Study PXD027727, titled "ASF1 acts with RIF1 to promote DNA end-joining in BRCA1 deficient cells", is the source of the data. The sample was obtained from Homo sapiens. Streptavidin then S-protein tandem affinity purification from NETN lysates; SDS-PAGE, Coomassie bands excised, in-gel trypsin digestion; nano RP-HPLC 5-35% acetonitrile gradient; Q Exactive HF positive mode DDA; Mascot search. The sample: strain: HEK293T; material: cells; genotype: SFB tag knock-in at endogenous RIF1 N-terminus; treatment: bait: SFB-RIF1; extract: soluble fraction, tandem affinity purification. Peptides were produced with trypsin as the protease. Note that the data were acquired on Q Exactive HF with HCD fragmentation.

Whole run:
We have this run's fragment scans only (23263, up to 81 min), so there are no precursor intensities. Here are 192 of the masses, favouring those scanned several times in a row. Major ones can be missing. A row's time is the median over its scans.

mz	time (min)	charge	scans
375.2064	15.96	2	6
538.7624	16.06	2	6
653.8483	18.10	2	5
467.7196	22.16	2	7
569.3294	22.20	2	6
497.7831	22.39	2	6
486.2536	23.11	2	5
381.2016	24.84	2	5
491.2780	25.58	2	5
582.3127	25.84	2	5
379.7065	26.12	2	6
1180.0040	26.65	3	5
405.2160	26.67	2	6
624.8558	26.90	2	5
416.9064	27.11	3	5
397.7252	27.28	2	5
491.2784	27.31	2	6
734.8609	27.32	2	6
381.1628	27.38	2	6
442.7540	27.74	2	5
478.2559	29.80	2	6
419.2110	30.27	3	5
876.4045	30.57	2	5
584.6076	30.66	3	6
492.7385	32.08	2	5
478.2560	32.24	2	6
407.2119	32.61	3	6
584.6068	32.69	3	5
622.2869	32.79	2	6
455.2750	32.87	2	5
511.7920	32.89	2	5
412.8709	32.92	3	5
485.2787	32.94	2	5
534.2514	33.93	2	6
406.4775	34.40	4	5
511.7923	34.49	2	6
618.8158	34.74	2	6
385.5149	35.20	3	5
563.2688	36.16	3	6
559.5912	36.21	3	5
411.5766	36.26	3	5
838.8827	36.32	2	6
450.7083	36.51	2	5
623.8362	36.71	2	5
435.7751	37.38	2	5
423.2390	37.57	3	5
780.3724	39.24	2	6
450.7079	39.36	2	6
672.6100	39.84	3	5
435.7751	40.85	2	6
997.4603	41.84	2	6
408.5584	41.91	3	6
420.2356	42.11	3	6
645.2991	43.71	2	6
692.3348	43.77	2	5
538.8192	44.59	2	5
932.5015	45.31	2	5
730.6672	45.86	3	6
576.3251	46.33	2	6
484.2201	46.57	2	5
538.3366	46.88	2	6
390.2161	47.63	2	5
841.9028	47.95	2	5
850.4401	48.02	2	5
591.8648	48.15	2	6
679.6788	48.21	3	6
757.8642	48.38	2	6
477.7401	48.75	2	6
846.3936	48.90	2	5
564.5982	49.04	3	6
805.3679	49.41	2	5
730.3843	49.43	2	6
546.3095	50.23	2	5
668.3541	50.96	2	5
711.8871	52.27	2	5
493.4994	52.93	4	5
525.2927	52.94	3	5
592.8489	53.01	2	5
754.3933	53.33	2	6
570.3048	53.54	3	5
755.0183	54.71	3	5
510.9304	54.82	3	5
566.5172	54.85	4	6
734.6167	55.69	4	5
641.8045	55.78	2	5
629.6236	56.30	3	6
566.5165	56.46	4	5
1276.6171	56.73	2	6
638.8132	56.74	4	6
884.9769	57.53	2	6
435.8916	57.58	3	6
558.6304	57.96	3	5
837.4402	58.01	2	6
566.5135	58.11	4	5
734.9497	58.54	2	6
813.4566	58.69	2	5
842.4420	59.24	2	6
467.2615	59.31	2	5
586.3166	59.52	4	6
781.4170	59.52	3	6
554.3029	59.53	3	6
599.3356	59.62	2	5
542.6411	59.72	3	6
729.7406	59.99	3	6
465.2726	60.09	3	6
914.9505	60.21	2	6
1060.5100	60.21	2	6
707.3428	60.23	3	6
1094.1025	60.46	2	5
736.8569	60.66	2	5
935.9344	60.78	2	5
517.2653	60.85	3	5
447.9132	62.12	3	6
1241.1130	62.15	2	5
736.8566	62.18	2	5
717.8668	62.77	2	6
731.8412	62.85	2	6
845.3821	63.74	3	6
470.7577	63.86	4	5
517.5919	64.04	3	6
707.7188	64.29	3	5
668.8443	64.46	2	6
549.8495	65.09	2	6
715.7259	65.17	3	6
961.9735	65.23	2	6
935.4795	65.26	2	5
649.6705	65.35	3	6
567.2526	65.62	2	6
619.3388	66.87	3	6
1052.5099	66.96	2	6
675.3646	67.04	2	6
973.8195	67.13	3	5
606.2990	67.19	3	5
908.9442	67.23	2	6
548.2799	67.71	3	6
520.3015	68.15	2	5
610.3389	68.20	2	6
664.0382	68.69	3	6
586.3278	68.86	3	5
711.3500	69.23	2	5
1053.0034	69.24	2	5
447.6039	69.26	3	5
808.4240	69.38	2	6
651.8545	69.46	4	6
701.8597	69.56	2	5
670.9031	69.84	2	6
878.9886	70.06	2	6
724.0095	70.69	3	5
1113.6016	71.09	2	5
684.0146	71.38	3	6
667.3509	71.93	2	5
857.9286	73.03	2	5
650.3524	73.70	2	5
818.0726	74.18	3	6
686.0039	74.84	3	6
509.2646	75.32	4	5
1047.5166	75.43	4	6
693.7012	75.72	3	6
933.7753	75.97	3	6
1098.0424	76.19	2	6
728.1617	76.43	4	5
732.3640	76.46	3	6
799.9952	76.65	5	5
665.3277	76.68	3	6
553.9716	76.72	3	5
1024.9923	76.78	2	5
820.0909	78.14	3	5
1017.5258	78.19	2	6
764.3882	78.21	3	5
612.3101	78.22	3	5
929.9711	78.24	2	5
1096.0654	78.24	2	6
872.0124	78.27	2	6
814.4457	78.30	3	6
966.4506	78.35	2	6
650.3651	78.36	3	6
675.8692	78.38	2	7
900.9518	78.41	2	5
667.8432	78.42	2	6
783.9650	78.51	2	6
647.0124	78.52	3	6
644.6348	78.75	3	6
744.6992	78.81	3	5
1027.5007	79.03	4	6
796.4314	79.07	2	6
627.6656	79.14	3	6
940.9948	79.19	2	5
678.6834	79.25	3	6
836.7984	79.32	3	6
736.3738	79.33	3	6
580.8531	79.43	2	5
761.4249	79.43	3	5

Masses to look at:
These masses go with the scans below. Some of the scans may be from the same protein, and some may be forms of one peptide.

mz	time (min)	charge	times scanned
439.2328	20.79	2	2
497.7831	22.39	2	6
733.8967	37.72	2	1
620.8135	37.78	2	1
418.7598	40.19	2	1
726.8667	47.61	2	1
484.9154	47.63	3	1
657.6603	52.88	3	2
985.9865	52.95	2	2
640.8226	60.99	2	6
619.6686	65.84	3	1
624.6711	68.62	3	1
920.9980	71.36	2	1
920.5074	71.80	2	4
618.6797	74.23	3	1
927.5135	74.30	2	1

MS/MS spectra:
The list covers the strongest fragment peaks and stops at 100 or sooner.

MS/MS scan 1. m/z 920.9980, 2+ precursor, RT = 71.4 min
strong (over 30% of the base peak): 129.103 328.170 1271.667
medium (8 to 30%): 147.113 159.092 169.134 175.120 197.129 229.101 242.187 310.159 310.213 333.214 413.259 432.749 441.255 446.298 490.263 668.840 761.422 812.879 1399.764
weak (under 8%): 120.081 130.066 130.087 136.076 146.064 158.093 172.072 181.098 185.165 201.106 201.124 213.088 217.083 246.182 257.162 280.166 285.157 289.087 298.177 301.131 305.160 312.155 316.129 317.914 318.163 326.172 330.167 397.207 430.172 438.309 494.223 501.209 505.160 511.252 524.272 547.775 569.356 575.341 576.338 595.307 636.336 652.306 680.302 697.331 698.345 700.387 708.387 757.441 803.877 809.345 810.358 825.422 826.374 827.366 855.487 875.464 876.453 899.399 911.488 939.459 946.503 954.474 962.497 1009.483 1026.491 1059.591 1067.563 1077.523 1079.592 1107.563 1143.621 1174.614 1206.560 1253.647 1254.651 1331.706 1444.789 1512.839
Ions assigned:
- b3, 328.17
- y11, 1271.67
- y1-H2O, 129.10
- internal PVI, 310.21
- internal PV, 197.13
- b4, 441.26
- a4, 413.26
- b3-H2O, 310.16
- internal IK, 242.19
- y6, 761.42
- b2, 229.10
- imm. W, 159.09
- y4, 446.30
- internal PV-CO, 169.13
- y3, 333.21
- y1, 147.11
- y12, 1399.76
- a2, 201.11
- y5, 575.34
- y9, 1059.59
- y8, 946.50
- internal PD, 213.09
- y7, 875.46
- internal PDI, 326.17
- y1-NH3, 130.09
- y11-NH3, 1254.65
- internal ELS, 330.17
- y2, 246.18
- internal PDIA, 397.21
- y11-H2O, 1253.65
- y12 2+, 700.39
- internal PDIAN, 511.25
- y13, 1512.84
- internal WE, 316.13
- b5, 569.36
- internal PDIANW, 697.33
- internal PVIK, 438.31
- y10, 1174.61
- y11 2+, 636.34
- b10, 1079.59
- internal NWE, 430.17
- internal ANWE, 501.21
- internal ELS-H2O, 312.16
- internal LS, 201.12
- internal NW, 301.13
What it could be:
#1 MPVIKPDIANWELSVK picked at isotope +1, 90%
Source protein: Propionyl-CoA carboxylase alpha chain, mitochondrial (PCCA, P05165)

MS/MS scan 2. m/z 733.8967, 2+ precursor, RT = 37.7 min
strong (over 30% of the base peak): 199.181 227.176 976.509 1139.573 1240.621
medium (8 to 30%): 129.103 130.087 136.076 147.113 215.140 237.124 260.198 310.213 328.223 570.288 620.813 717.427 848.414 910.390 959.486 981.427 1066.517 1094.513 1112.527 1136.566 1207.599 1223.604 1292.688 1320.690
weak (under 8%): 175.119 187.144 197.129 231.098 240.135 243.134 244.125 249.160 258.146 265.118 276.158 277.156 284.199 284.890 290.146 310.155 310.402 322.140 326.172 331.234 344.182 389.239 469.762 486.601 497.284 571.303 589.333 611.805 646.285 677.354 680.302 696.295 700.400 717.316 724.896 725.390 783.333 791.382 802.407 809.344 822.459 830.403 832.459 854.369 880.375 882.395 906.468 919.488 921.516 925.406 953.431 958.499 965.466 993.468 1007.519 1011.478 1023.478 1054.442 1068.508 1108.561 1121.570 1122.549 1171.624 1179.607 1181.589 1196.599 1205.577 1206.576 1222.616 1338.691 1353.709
Ions assigned:
- a2, 199.18
- y11, 1240.62
- y9, 976.51
- b2, 227.18
- y10, 1139.57
- y1, 147.11
- y11 2+, 620.81
- internal TY-CO, 237.12
- y1-NH3, 130.09
- b11, 1207.60
- y1-H2O, 129.10
- y6, 717.43
- b10, 1136.57
- b3, 328.22
- a12, 1292.69
- b3-H2O, 310.21
- imm. Y, 136.08
- y11-NH3, 1223.60
- y2, 260.20
- internal IT, 215.14
- y10 2+, 570.29
- b12, 1320.69
- y9-NH3, 959.49
- y11-H2O, 1222.62
- y8, 919.49
- y3, 331.23
- y12 2+, 677.35
- a11, 1179.61
- y9-H2O, 958.50
- a10, 1108.56
- internal TY, 265.12
- y10-NH3, 1122.55
- internal IT-H2O, 197.13
- y7, 832.46
- y12, 1353.71
- y10-H2O, 1121.57
- precursor-NH3 2+, 725.39
- internal TYG, 322.14
- internal IT-CO, 187.14
- precursor-H2O 2+, 724.90
- internal TE, 231.10
- y11-H2O 2+, 611.81
- b8, 906.47
- y6-NH3, 700.40
- b9, 1007.52
What it could be:
#1 LITYGSDRTEALK, 99%
Source protein: Propionyl-CoA carboxylase alpha chain, mitochondrial (PCCA, P05165)

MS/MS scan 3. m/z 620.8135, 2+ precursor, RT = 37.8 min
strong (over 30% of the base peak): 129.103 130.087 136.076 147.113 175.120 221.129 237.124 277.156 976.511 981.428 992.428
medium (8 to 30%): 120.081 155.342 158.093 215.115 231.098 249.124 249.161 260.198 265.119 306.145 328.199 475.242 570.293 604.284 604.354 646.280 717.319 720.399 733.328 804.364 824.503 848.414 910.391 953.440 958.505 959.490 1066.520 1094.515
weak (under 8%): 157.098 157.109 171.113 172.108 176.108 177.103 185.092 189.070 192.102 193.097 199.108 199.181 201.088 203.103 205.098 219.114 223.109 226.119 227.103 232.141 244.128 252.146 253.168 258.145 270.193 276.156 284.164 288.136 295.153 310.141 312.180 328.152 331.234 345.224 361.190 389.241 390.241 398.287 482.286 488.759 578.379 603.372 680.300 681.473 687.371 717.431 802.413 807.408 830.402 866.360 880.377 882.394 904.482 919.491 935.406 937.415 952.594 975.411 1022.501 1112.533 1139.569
Compared with scan 2, this peptide measures about 226.17 Da lighter. The peaks in common include scan 2's y1, y2, y3, y6, y8, y9, y10 and y10 2+. Moved by the same mass: that scan's b8 to 680.30 (b6 here), b10 to 910.39 (b8 here), b11 to 981.43 (b9 here), b12 to 1094.52 (b10 here).
Ions assigned:
- a2, 237.12
- y9, 976.51
- y1-H2O, 129.10
- imm. Y, 136.08
- y1, 147.11
- y1-NH3, 130.09
- b9, 981.43
- b8, 910.39
- a10, 1066.52
- b10, 1094.52
- y2, 260.20
- y9-NH3, 959.49
- b2, 265.12
- y9-H2O, 958.51
- a9, 953.44
- y10 2+, 570.29
- a8, 882.39
- y6, 717.43
- y10, 1139.57
- y3, 331.23
- y8, 919.49
- b6, 680.30
- y9 2+, 488.76
What it could be:
#1 TYGSDRTEALK, 99%
Source protein: Propionyl-CoA carboxylase alpha chain, mitochondrial (PCCA, P05165)

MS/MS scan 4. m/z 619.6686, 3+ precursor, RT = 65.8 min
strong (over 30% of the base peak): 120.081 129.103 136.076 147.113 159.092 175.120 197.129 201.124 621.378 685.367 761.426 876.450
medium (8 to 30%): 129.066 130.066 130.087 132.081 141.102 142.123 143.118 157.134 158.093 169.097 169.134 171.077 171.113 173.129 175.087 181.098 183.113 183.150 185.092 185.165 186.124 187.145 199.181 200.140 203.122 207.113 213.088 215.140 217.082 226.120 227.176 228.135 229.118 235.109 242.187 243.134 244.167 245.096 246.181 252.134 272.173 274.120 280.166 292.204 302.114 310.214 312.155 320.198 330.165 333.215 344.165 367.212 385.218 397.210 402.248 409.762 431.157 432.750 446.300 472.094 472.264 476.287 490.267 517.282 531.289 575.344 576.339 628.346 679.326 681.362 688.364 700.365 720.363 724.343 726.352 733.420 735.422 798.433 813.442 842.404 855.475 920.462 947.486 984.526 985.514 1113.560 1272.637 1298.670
Ions assigned:
- y1-H2O, 129.10
- y7, 876.45
- y6, 761.43
- y1, 147.11
- imm. W, 159.09
- y1-NH3, 130.09
- y8, 947.49
- y3, 333.22
- y5, 575.34
- internal ELS, 330.17
- y15 2+, 855.48
- y4, 446.30
- b2-CH4SO, 181.10
- y11, 1272.64
- y4-NH3 2+, 215.14
- internal ELS-H2O, 312.16
- b3-CH4SO, 280.17
- internal N(deam)WE, 431.16
- b2, 245.10
- y2, 246.18
- y14-NH3 2+, 798.43
- b3, 344.17
- internal PVI, 310.21
- internal PDIA, 397.21
What it could be:
#1 M(ox)PVIKPDIAN(deam)WELSVK, 98%
Source protein: Propionyl-CoA carboxylase alpha chain, mitochondrial (PCCA, P05165)

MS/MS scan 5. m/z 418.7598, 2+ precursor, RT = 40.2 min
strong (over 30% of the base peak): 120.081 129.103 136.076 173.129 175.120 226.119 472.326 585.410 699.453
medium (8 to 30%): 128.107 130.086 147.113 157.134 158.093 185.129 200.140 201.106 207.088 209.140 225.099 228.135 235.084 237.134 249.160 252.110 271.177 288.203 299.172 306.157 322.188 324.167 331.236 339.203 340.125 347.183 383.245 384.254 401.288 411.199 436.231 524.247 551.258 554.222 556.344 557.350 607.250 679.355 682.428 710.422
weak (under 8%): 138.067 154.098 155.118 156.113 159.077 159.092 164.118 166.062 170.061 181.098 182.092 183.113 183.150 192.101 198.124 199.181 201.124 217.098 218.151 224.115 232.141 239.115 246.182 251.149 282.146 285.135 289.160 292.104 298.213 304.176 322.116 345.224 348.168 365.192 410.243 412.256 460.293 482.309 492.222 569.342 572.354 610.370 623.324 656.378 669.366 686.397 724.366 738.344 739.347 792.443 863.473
Ions assigned:
- y6, 699.45
- y1, 175.12
- y5, 585.41
- y4, 472.33
- b2, 252.11
- b4, 436.23
- y2-NH3, 271.18
- internal NIA, 299.17
- y1-NH3, 158.09
- b2-NH3, 235.08
- y6-NH3, 682.43
- b3-H2O, 347.18
- y2, 288.20
- y3, 401.29
- precursor-NH3 2+, 410.24
- internal IAL, 298.21
- internal NIAL, 412.26
- a2, 224.12
- b3-NH3, 348.17
- b3, 365.19
What it could be:
#1 HNIALLR, 99%
Source protein: Propionyl-CoA carboxylase alpha chain, mitochondrial (PCCA, P05165)

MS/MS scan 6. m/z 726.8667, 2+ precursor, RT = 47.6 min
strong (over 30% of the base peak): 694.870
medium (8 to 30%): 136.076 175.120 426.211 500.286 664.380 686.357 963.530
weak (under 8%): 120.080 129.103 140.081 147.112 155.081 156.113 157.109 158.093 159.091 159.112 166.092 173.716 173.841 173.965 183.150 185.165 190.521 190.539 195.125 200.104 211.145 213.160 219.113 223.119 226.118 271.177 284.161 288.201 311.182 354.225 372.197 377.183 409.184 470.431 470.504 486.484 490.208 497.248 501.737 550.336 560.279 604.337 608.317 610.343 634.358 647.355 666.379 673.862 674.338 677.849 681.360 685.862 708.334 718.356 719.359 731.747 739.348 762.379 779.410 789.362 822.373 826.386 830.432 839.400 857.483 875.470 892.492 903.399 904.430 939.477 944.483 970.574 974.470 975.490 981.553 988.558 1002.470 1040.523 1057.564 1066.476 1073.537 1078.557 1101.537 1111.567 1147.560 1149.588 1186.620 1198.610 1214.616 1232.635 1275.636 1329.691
Ions assigned:
- precursor-CH4SO 2+, 694.87
- y5, 664.38
- b4-CH4SO, 426.21
- y8, 963.53
- y1, 175.12
- imm. Y, 136.08
- y11-CH4SO, 1232.64
- b8-CH4SO, 839.40
- y2-NH3, 271.18
- b9-CH4SO, 1002.47
- b10-CH4SO, 1101.54
- y10, 1149.59
- y1-H2O, 157.11
- b8, 903.40
- b11-CH4SO, 1214.62
- y1-NH3, 158.09
- b7, 789.36
- precursor-NH3 2+, 718.36
- y7-NH3, 875.47
- y6, 779.41
- y9, 1078.56
- b4, 490.21
- y6-NH3, 762.38
- y5-NH3, 647.36
- b9, 1066.48
- y7, 892.49
- y2, 288.20
- b5-CH4SO, 497.25
- b6, 674.34
- internal NYV, 377.18
- y4, 550.34
- b3-CH4SO, 311.18
What it could be:
#1 RM(ox)ADALDNYVIR, 99%
Source protein: Propionyl-CoA carboxylase alpha chain, mitochondrial (PCCA, P05165)

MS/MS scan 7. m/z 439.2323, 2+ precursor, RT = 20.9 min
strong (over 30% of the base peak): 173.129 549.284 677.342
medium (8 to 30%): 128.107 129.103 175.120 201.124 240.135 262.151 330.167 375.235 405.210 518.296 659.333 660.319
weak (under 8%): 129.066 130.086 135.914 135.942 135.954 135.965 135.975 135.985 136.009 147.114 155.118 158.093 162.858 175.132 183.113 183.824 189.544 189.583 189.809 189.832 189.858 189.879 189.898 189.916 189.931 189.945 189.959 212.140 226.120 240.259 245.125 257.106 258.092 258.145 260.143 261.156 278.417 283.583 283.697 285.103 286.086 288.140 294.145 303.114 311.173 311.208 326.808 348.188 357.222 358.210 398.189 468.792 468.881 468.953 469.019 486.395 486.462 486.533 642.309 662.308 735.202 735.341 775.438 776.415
Ions assigned:
- a2, 173.13
- y5, 677.34
- y4, 549.28
- y5-NH3, 660.32
- y5-H2O, 659.33
- y2, 262.15
- y5-H2O 2+, 330.17
- y3, 375.24
- y1, 175.12
- b2, 201.12
- y2-NH3, 245.13
- b2-H2O, 183.11
- y1-NH3, 158.09
- y6, 776.42
- internal QC[+71.0371], 303.11
- internal C[+71.0371]L-CO, 260.14
- b3-H2O, 311.17
- internal C[+71.0371]L, 288.14
- y3-H2O, 357.22
- y3-NH3, 358.21
What it could be:
#1 TVQC[+71.0371]LSR, 90%
Source protein: Propionyl-CoA carboxylase alpha chain, mitochondrial (PCCA, P05165)

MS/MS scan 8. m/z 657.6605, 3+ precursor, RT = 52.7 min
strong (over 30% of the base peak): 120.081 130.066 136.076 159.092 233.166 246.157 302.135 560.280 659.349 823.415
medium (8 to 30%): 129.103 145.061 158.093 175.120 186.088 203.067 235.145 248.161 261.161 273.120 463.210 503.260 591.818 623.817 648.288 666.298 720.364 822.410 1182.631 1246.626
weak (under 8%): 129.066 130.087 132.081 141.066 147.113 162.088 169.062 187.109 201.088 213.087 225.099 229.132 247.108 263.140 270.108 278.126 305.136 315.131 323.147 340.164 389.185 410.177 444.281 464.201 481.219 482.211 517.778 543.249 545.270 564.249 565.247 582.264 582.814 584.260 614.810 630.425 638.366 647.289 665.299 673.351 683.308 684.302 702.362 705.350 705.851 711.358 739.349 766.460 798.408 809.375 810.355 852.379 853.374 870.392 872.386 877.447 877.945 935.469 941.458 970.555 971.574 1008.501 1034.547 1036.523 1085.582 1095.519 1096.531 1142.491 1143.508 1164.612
Ions assigned:
- imm. F, 120.08
- a2, 233.17
- imm. Y, 136.08
- internal SDV, 302.14
- y11-CH4SO, 1182.63
- b7, 822.41
- y1-H2O, 129.10
- y11 2+, 623.82
- y11-CH4SO 2+, 591.82
- y11, 1246.63
- b2, 261.16
- y2, 248.16
- y6-CH4SO, 638.37
- y9-CH4SO, 970.56
- y6, 702.36
- y12-CH4SO 2+, 673.35
- y1, 147.11
- internal PDG, 270.11
- y1-NH3, 130.09
- y9, 1034.55
- internal PDGFK, 545.27
- y12 2+ 13C, 705.85
- y12 2+, 705.35
- y7-CH4SO, 766.46
- y9 2+, 517.78
- y10-CH4SO, 1085.58
- y11-H2O 2+, 614.81
- y4-CH4SO, 444.28
What it could be:
#1 FLSDVYPDGFKGHM(ox)LTK, 99%
Source protein: Propionyl-CoA carboxylase alpha chain, mitochondrial (PCCA, P05165)

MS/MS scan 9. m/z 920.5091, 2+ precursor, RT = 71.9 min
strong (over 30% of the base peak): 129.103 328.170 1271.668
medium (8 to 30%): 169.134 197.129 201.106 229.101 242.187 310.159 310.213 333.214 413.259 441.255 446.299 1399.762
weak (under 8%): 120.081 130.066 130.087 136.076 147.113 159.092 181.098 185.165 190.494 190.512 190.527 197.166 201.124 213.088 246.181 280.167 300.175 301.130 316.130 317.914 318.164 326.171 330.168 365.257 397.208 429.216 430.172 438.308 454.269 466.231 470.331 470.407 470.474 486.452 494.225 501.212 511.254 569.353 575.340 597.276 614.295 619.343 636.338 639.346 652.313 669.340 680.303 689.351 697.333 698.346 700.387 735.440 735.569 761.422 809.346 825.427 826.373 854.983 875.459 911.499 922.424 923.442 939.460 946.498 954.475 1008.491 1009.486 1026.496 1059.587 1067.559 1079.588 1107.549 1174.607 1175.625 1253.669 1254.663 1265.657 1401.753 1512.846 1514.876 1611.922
Relative to scan 4, the neutral mass is about 16.98 Da lighter. Recurring here: that scan's y1, y2, y3, y4, y5 and y6.
Ions assigned:
- b3, 328.17
- y11, 1271.67
- y1-H2O, 129.10
- internal PVI, 310.21
- b4, 441.26
- internal PV, 197.13
- a4, 413.26
- internal IK, 242.19
- b3-H2O, 310.16
- y12, 1399.76
- b2, 229.10
- y3, 333.21
- internal PV-CO, 169.13
- y4, 446.30
- a2, 201.11
- y9, 1059.59
- imm. W, 159.09
- y1, 147.11
- y12 2+, 700.39
- y13, 1512.85
- y7, 875.46
- y8, 946.50
- y5, 575.34
- internal ELS, 330.17
- internal PD, 213.09
- y2, 246.18
- y6, 761.42
- y11-H2O 13C, 1254.66
- y1-NH3, 130.09
- internal PDI, 326.17
- internal PDIAN, 511.25
- b5, 569.35
- y10, 1174.61
- internal PDIANW, 697.33
- y11-H2O, 1253.67
- internal NWE, 430.17
- b10, 1079.59
- internal PVIK, 438.31
- internal WE, 316.13
- internal PDIA, 397.21
- y11 2+, 636.34
- y15 2+, 854.98
- internal NW, 301.13
- internal ANWE, 501.21
- y14, 1611.92
- precursor-H2O 2+, 911.50
- a3, 300.18
- b12-NH3 2+, 689.35
- internal WEL, 429.22
- b11, 1265.66
- internal IKPD, 454.27
- internal LS, 201.12
What it could be:
#1 MPVIKPDIANWELSVK, 99%
Source protein: Propionyl-CoA carboxylase alpha chain, mitochondrial (PCCA, P05165)

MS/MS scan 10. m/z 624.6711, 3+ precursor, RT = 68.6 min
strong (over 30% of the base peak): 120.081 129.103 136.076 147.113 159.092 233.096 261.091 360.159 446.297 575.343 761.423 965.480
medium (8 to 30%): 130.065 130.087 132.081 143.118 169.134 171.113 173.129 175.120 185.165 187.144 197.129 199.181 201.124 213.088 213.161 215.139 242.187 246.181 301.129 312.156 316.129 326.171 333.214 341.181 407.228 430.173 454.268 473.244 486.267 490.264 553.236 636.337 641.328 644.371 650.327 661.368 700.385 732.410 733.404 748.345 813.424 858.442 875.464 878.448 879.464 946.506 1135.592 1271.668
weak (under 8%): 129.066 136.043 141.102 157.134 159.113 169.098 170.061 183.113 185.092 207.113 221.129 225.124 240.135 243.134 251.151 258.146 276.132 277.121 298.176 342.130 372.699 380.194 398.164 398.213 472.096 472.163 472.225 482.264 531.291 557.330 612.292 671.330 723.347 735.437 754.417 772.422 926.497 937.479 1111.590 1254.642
Relative to scan 4, the neutral mass is about 15.01 Da heavier. Recurring here: scan 4's y1, y2, y3, y4, y5 and y6.
Ions assigned:
- y1-H2O, 129.10
- b3, 360.16
- imm. W, 159.09
- a2, 233.10
- y1, 147.11
- y6, 761.42
- y4, 446.30
- b2, 261.09
- y5, 575.34
- y7, 875.46
- y3, 333.21
- b4, 473.24
- y1-NH3, 130.09
- y11, 1271.67
- y8, 946.51
- b7, 813.42
- internal PDI, 326.17
- internal NWE, 430.17
- y2, 246.18
- y11 2+, 636.34
- y7-NH3, 858.44
- internal IKPD, 454.27
- y12 2+, 700.39
- b9-H2O 2+, 490.26
- internal KPD, 341.18
- y4-NH3 2+, 215.14
- b8, 926.50
- y11-NH3, 1254.64
- y5-H2O, 557.33
- y6-NH3 2+, 372.70
- b10, 1111.59
- b7-H2O 2+, 398.21
What it could be:
#1 M(ox)P(ox)VIKPDIANWELSVK, 90%
Source protein: Propionyl-CoA carboxylase alpha chain, mitochondrial (PCCA, P05165)

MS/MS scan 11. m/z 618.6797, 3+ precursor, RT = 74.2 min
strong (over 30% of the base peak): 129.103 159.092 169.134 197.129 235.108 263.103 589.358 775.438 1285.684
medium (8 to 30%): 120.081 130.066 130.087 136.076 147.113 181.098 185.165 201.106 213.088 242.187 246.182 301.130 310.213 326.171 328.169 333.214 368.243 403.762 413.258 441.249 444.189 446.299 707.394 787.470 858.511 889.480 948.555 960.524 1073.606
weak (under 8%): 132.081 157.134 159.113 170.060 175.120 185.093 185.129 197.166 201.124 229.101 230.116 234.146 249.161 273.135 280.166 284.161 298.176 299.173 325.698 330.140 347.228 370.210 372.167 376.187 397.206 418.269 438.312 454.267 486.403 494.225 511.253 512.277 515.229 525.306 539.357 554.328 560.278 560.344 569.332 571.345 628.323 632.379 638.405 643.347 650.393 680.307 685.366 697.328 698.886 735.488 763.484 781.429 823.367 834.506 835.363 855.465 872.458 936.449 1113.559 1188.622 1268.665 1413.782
Against scan 9, this peptide measures about 14.01 Da heavier. Shared peaks include that scan's b2, b3, b4, y1, y2, y3 and y4. Moved by the same mass: that scan's y5 to 589.36, y6 to 775.44, y7 to 889.48, y8 to 960.52, y9 to 1073.61.
Ions assigned:
- y1-H2O, 129.10
- y11, 1285.68
- imm. W, 159.09
- y5, 589.36
- y6, 775.44
- b3, 328.17
- y3, 333.21
- y1, 147.11
- y4, 446.30
- y7, 889.48
- internal PVI, 310.21
- y8, 960.52
- internal PDI, 326.17
- y1-NH3, 130.09
- b4, 441.25
- internal NWE(me), 444.19
- y2, 246.18
- a2, 201.11
- y9, 1073.61
- y12 2+, 707.39
- a4, 413.26
- y11-NH3, 1268.67
- internal IKPD, 454.27
- internal PDIA, 397.21
- internal PDIANW, 697.33
- y11 2+, 643.35
- internal PVIKPD, 650.39
- internal PVIK, 438.31
- y10, 1188.62
- y5-H2O, 571.35
- y12, 1413.78
- b2, 229.10
- internal PDIAN, 511.25
- internal ANW, 372.17
- internal IAN, 299.17
- y7-NH3, 872.46
- internal ANWE(me), 515.23
- b7, 781.43
- y12-NH3 2+, 698.89
What it could be:
#1 MPVIKPDIANWE(me)LSVK, 90%
Source protein: Propionyl-CoA carboxylase alpha chain, mitochondrial (PCCA, P05165)

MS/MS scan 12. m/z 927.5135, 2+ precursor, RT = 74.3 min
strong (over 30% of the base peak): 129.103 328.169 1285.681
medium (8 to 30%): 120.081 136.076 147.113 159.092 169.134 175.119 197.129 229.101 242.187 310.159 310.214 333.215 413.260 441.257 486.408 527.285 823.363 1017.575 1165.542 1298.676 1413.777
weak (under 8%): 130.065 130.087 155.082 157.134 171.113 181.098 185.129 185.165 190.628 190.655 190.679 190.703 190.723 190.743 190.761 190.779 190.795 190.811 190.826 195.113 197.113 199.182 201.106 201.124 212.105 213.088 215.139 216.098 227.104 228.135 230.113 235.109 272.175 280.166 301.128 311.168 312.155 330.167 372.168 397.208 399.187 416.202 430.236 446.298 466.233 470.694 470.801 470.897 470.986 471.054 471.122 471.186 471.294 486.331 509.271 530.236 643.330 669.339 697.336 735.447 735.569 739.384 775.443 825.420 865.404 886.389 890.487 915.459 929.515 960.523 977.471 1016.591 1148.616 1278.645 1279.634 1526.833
Same neutral mass as scan 11, in a different charge state and at about the same time. The peaks in common include scan 11's b4, y1, y3, y4, y6, y8, y11 and y12.
Ions assigned:
- b3, 328.17
- y11, 1285.68
- y1-H2O, 129.10
- internal PVI, 310.21
- b4, 441.26
- a4, 413.26
- imm. W, 159.09
- y1, 147.11
- y12, 1413.78
- b3-H2O, 310.16
- b2, 229.10
- y3, 333.22
- y4, 446.30
- a2, 201.11
- y8, 960.52
- y1-NH3, 130.09
- y6, 775.44
- internal ANW, 372.17
- internal PDIANW, 697.34
- internal PDIA, 397.21
What it could be:
#1 MPVIKPDIANWE(me)LSVK, 85%
Source protein: Propionyl-CoA carboxylase alpha chain, mitochondrial (PCCA, P05165)

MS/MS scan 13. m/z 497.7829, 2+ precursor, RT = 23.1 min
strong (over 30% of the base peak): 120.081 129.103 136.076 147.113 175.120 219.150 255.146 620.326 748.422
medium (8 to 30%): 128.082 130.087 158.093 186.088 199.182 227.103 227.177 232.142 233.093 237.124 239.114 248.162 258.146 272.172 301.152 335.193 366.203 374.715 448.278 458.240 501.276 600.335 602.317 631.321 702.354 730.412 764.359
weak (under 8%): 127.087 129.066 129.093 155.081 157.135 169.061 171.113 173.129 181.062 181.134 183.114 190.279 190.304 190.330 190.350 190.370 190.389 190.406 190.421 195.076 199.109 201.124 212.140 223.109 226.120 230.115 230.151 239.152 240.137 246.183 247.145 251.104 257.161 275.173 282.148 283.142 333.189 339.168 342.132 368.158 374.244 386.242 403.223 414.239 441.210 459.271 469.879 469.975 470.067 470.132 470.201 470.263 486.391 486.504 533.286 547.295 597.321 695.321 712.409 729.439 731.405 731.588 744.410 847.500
Ions assigned:
- imm. F, 120.08
- y1-H2O, 129.10
- a2, 219.15
- y7, 748.42
- y6, 620.33
- y1, 147.11
- y1-NH3, 130.09
- y4, 448.28
- y3, 335.19
- y2, 248.16
- y7 2+, 374.72
- y7-NH3 2+, 366.20
- internal KGD, 301.15
- y7-H2O, 730.41
- y6-H2O, 602.32
- internal KGDI, 414.24
- y2-H2O, 230.15
- b2, 247.15
- b5, 547.30
What it could be:
#1 FVKGDISTK, 99%
Source protein: Propionyl-CoA carboxylase alpha chain, mitochondrial (PCCA, P05165)

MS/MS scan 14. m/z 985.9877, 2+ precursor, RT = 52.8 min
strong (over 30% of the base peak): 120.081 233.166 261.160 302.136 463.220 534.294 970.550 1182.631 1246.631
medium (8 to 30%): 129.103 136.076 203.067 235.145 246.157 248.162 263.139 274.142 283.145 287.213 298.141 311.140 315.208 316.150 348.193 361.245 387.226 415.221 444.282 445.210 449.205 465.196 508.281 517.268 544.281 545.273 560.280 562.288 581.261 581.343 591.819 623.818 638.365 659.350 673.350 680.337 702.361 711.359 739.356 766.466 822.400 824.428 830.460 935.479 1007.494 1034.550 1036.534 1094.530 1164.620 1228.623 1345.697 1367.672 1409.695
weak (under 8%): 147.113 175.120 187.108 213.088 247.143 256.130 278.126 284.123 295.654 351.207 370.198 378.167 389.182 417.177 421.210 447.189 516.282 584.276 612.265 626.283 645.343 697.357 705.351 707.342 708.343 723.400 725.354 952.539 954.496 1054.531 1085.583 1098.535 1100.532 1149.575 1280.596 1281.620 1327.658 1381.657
The same neutral mass as scan 8, in a different charge state and at about the same time. Recurring here: scan 8's b7, y1, y2, y6, y9, y11, y11 2+ and y12 2+.
Ions assigned:
- y11-CH4SO, 1182.63
- a2, 233.17
- y11, 1246.63
- imm. F, 120.08
- b2, 261.16
- internal SDV, 302.14
- b4, 463.22
- y9-CH4SO, 970.55
- a5, 534.29
- y12-CH4SO, 1345.70
- y6-CH4SO, 638.37
- imm. Y, 136.08
- b5, 562.29
- b7, 822.40
- y9, 1034.55
- internal LSD, 316.15
- b4-H2O, 445.21
- y6, 702.36
- y11 2+, 623.82
- y1-H2O, 129.10
- y12, 1409.70
- y11-CH4SO 2+, 591.82
- b3, 348.19
- internal SDVY, 465.20
- y2, 248.16
- y4-CH4SO, 444.28
- internal PDGFK, 545.27
- internal LSDV, 415.22
- y5-CH4SO, 581.34
- y3, 361.25
- internal LSD-H2O, 298.14
- y12-CH4SO 2+, 673.35
- y7, 830.46
- y11-H2O, 1228.62
- b5-H2O, 544.28
- y4, 508.28
- y12 2+, 705.35
- y10-CH4SO, 1085.58
- y1, 147.11
- y5, 645.34
- a6, 697.36
- internal DVY, 378.17
- internal PDGF, 417.18
- b6, 725.35
- y10, 1149.58
- internal SDV-H2O, 284.12
- b6-H2O, 707.34
What it could be:
#1 FLSDVYPDGFKGHM(ox)LTK, 99%
Source protein: Propionyl-CoA carboxylase alpha chain, mitochondrial (PCCA, P05165)

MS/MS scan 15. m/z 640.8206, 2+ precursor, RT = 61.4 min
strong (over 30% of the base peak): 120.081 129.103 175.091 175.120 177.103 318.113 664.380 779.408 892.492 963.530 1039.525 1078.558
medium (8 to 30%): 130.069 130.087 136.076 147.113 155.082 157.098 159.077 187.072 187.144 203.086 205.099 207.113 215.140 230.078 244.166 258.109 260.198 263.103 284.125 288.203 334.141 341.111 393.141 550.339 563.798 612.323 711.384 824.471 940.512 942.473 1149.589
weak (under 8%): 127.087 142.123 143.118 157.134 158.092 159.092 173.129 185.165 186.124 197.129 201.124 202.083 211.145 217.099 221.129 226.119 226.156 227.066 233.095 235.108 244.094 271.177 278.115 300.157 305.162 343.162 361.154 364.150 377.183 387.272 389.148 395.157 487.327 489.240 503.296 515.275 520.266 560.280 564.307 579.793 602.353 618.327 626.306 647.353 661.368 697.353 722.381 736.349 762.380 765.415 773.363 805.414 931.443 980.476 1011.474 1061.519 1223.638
Compared with scan 6, the neutral mass is about 172.09 Da lighter. Shared peaks include scan 6's y2, y4, y5, y6, y7, y8, y9 and y10. Shifted by that mass: that scan's b4 to 318.11 (b3 here).
Ions assigned:
- y5, 664.38
- y6, 779.41
- y1, 175.12
- y9, 1078.56
- b3, 318.11
- a2, 175.09
- y7, 892.49
- y8, 963.53
- imm. Y, 136.08
- b2, 203.09
- y10, 1149.59
- y2, 288.20
- internal ADA, 258.11
- y4, 550.34
- internal DNY, 393.14
- y3, 387.27
- internal LDN, 343.16
- y1-NH3, 158.09
- y2-NH3, 271.18
- b4, 389.15
- internal DAL, 300.16
- y6-NH3, 762.38
- internal NYV, 377.18
- y5-NH3, 647.35
- a4, 361.15
What it could be:
#1 MADALDNYVIR, 99%
Source protein: Propionyl-CoA carboxylase alpha chain, mitochondrial (PCCA, P05165)

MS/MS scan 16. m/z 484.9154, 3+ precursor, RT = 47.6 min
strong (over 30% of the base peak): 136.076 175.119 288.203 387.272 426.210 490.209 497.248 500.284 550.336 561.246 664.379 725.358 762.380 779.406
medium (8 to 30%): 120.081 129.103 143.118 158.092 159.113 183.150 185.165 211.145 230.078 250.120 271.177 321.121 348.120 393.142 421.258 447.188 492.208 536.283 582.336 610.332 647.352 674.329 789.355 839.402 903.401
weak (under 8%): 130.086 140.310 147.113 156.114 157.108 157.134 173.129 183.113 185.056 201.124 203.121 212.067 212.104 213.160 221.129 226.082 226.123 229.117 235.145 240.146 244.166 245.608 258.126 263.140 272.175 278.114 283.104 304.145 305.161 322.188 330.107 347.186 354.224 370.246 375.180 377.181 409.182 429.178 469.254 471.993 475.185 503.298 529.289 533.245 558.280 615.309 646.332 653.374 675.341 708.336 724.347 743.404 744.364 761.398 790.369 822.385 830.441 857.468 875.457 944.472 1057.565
Same neutral mass as scan 6, in a different charge state and at about the same time. Recurring here: that scan's b6, b7, b8, y1, y2, y4, y5 and y6.
Ions assigned:
- b5, 561.25
- b4, 490.21
- b4-CH4SO, 426.21
- y1, 175.12
- y3, 387.27
- y2, 288.20
- b5-CH4SO, 497.25
- imm. Y, 136.08
- y6, 779.41
- y5, 664.38
- y6-NH3, 762.38
- b7-CH4SO, 725.36
- y4, 550.34
- y2-NH3, 271.18
- y5-NH3, 647.35
- b6, 674.33
- b8-CH4SO, 839.40
- internal DN, 230.08
- b6-CH4SO, 610.33
- b7, 789.36
- y1-NH3, 158.09
- internal DNYV, 492.21
- internal NY-CO, 250.12
- b8, 903.40
- internal VI-CO, 185.17
- internal DNY, 393.14
- a6, 646.33
- internal NY, 278.11
- b3, 375.18
- b2, 304.15
- internal NYV, 377.18
- internal LD, 229.12
- internal YV-CO, 235.15
- y1-H2O, 157.11
- y3-NH3, 370.25
- b4 2+, 245.61
- b2-CH4SO, 240.15
- internal YV, 263.14
- a3, 347.19
- internal VI, 213.16
- y7-NH3, 875.46
- y6-H2O, 761.40
- internal LD-CO, 201.12
What it could be:
#1 RM(ox)ADALDNYVIR, 99%
Source protein: Propionyl-CoA carboxylase alpha chain, mitochondrial (PCCA, P05165)

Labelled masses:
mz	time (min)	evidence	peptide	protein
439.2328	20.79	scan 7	TVQC[+71.0371]LSR	PCCA
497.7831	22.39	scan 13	FVKGDISTK	PCCA
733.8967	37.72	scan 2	LITYGSDRTEALK	PCCA
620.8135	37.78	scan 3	TYGSDRTEALK	PCCA
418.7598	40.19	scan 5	HNIALLR	PCCA
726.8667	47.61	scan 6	RM(ox)ADALDNYVIR	PCCA
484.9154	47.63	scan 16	RM(ox)ADALDNYVIR	PCCA
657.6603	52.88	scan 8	FLSDVYPDGFKGHM(ox)LTK	PCCA
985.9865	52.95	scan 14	FLSDVYPDGFKGHM(ox)LTK	PCCA
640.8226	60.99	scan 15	MADALDNYVIR	PCCA
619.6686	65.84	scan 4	M(ox)PVIKPDIAN(deam)WELSVK	PCCA
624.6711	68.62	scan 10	M(ox)P(ox)VIKPDIANWELSVK	PCCA
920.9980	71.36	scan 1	MPVIKPDIANWELSVK picked at isotope +1	PCCA
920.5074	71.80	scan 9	MPVIKPDIANWELSVK	PCCA
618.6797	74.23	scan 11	MPVIKPDIANWE(me)LSVK	PCCA
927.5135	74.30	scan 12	MPVIKPDIANWE(me)LSVK	PCCA

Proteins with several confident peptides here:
- Scans 1, 2, 3, 4, 5, 6, 7, 8, 9, 10, 11, 12, 13, 14, 15 and 16: 9 peptides of Propionyl-CoA carboxylase alpha chain, mitochondrial (PCCA, P05165). These scans cover residues 452-476, 480-486, 494-519, 549-564 and 613-619 of its 728 residues.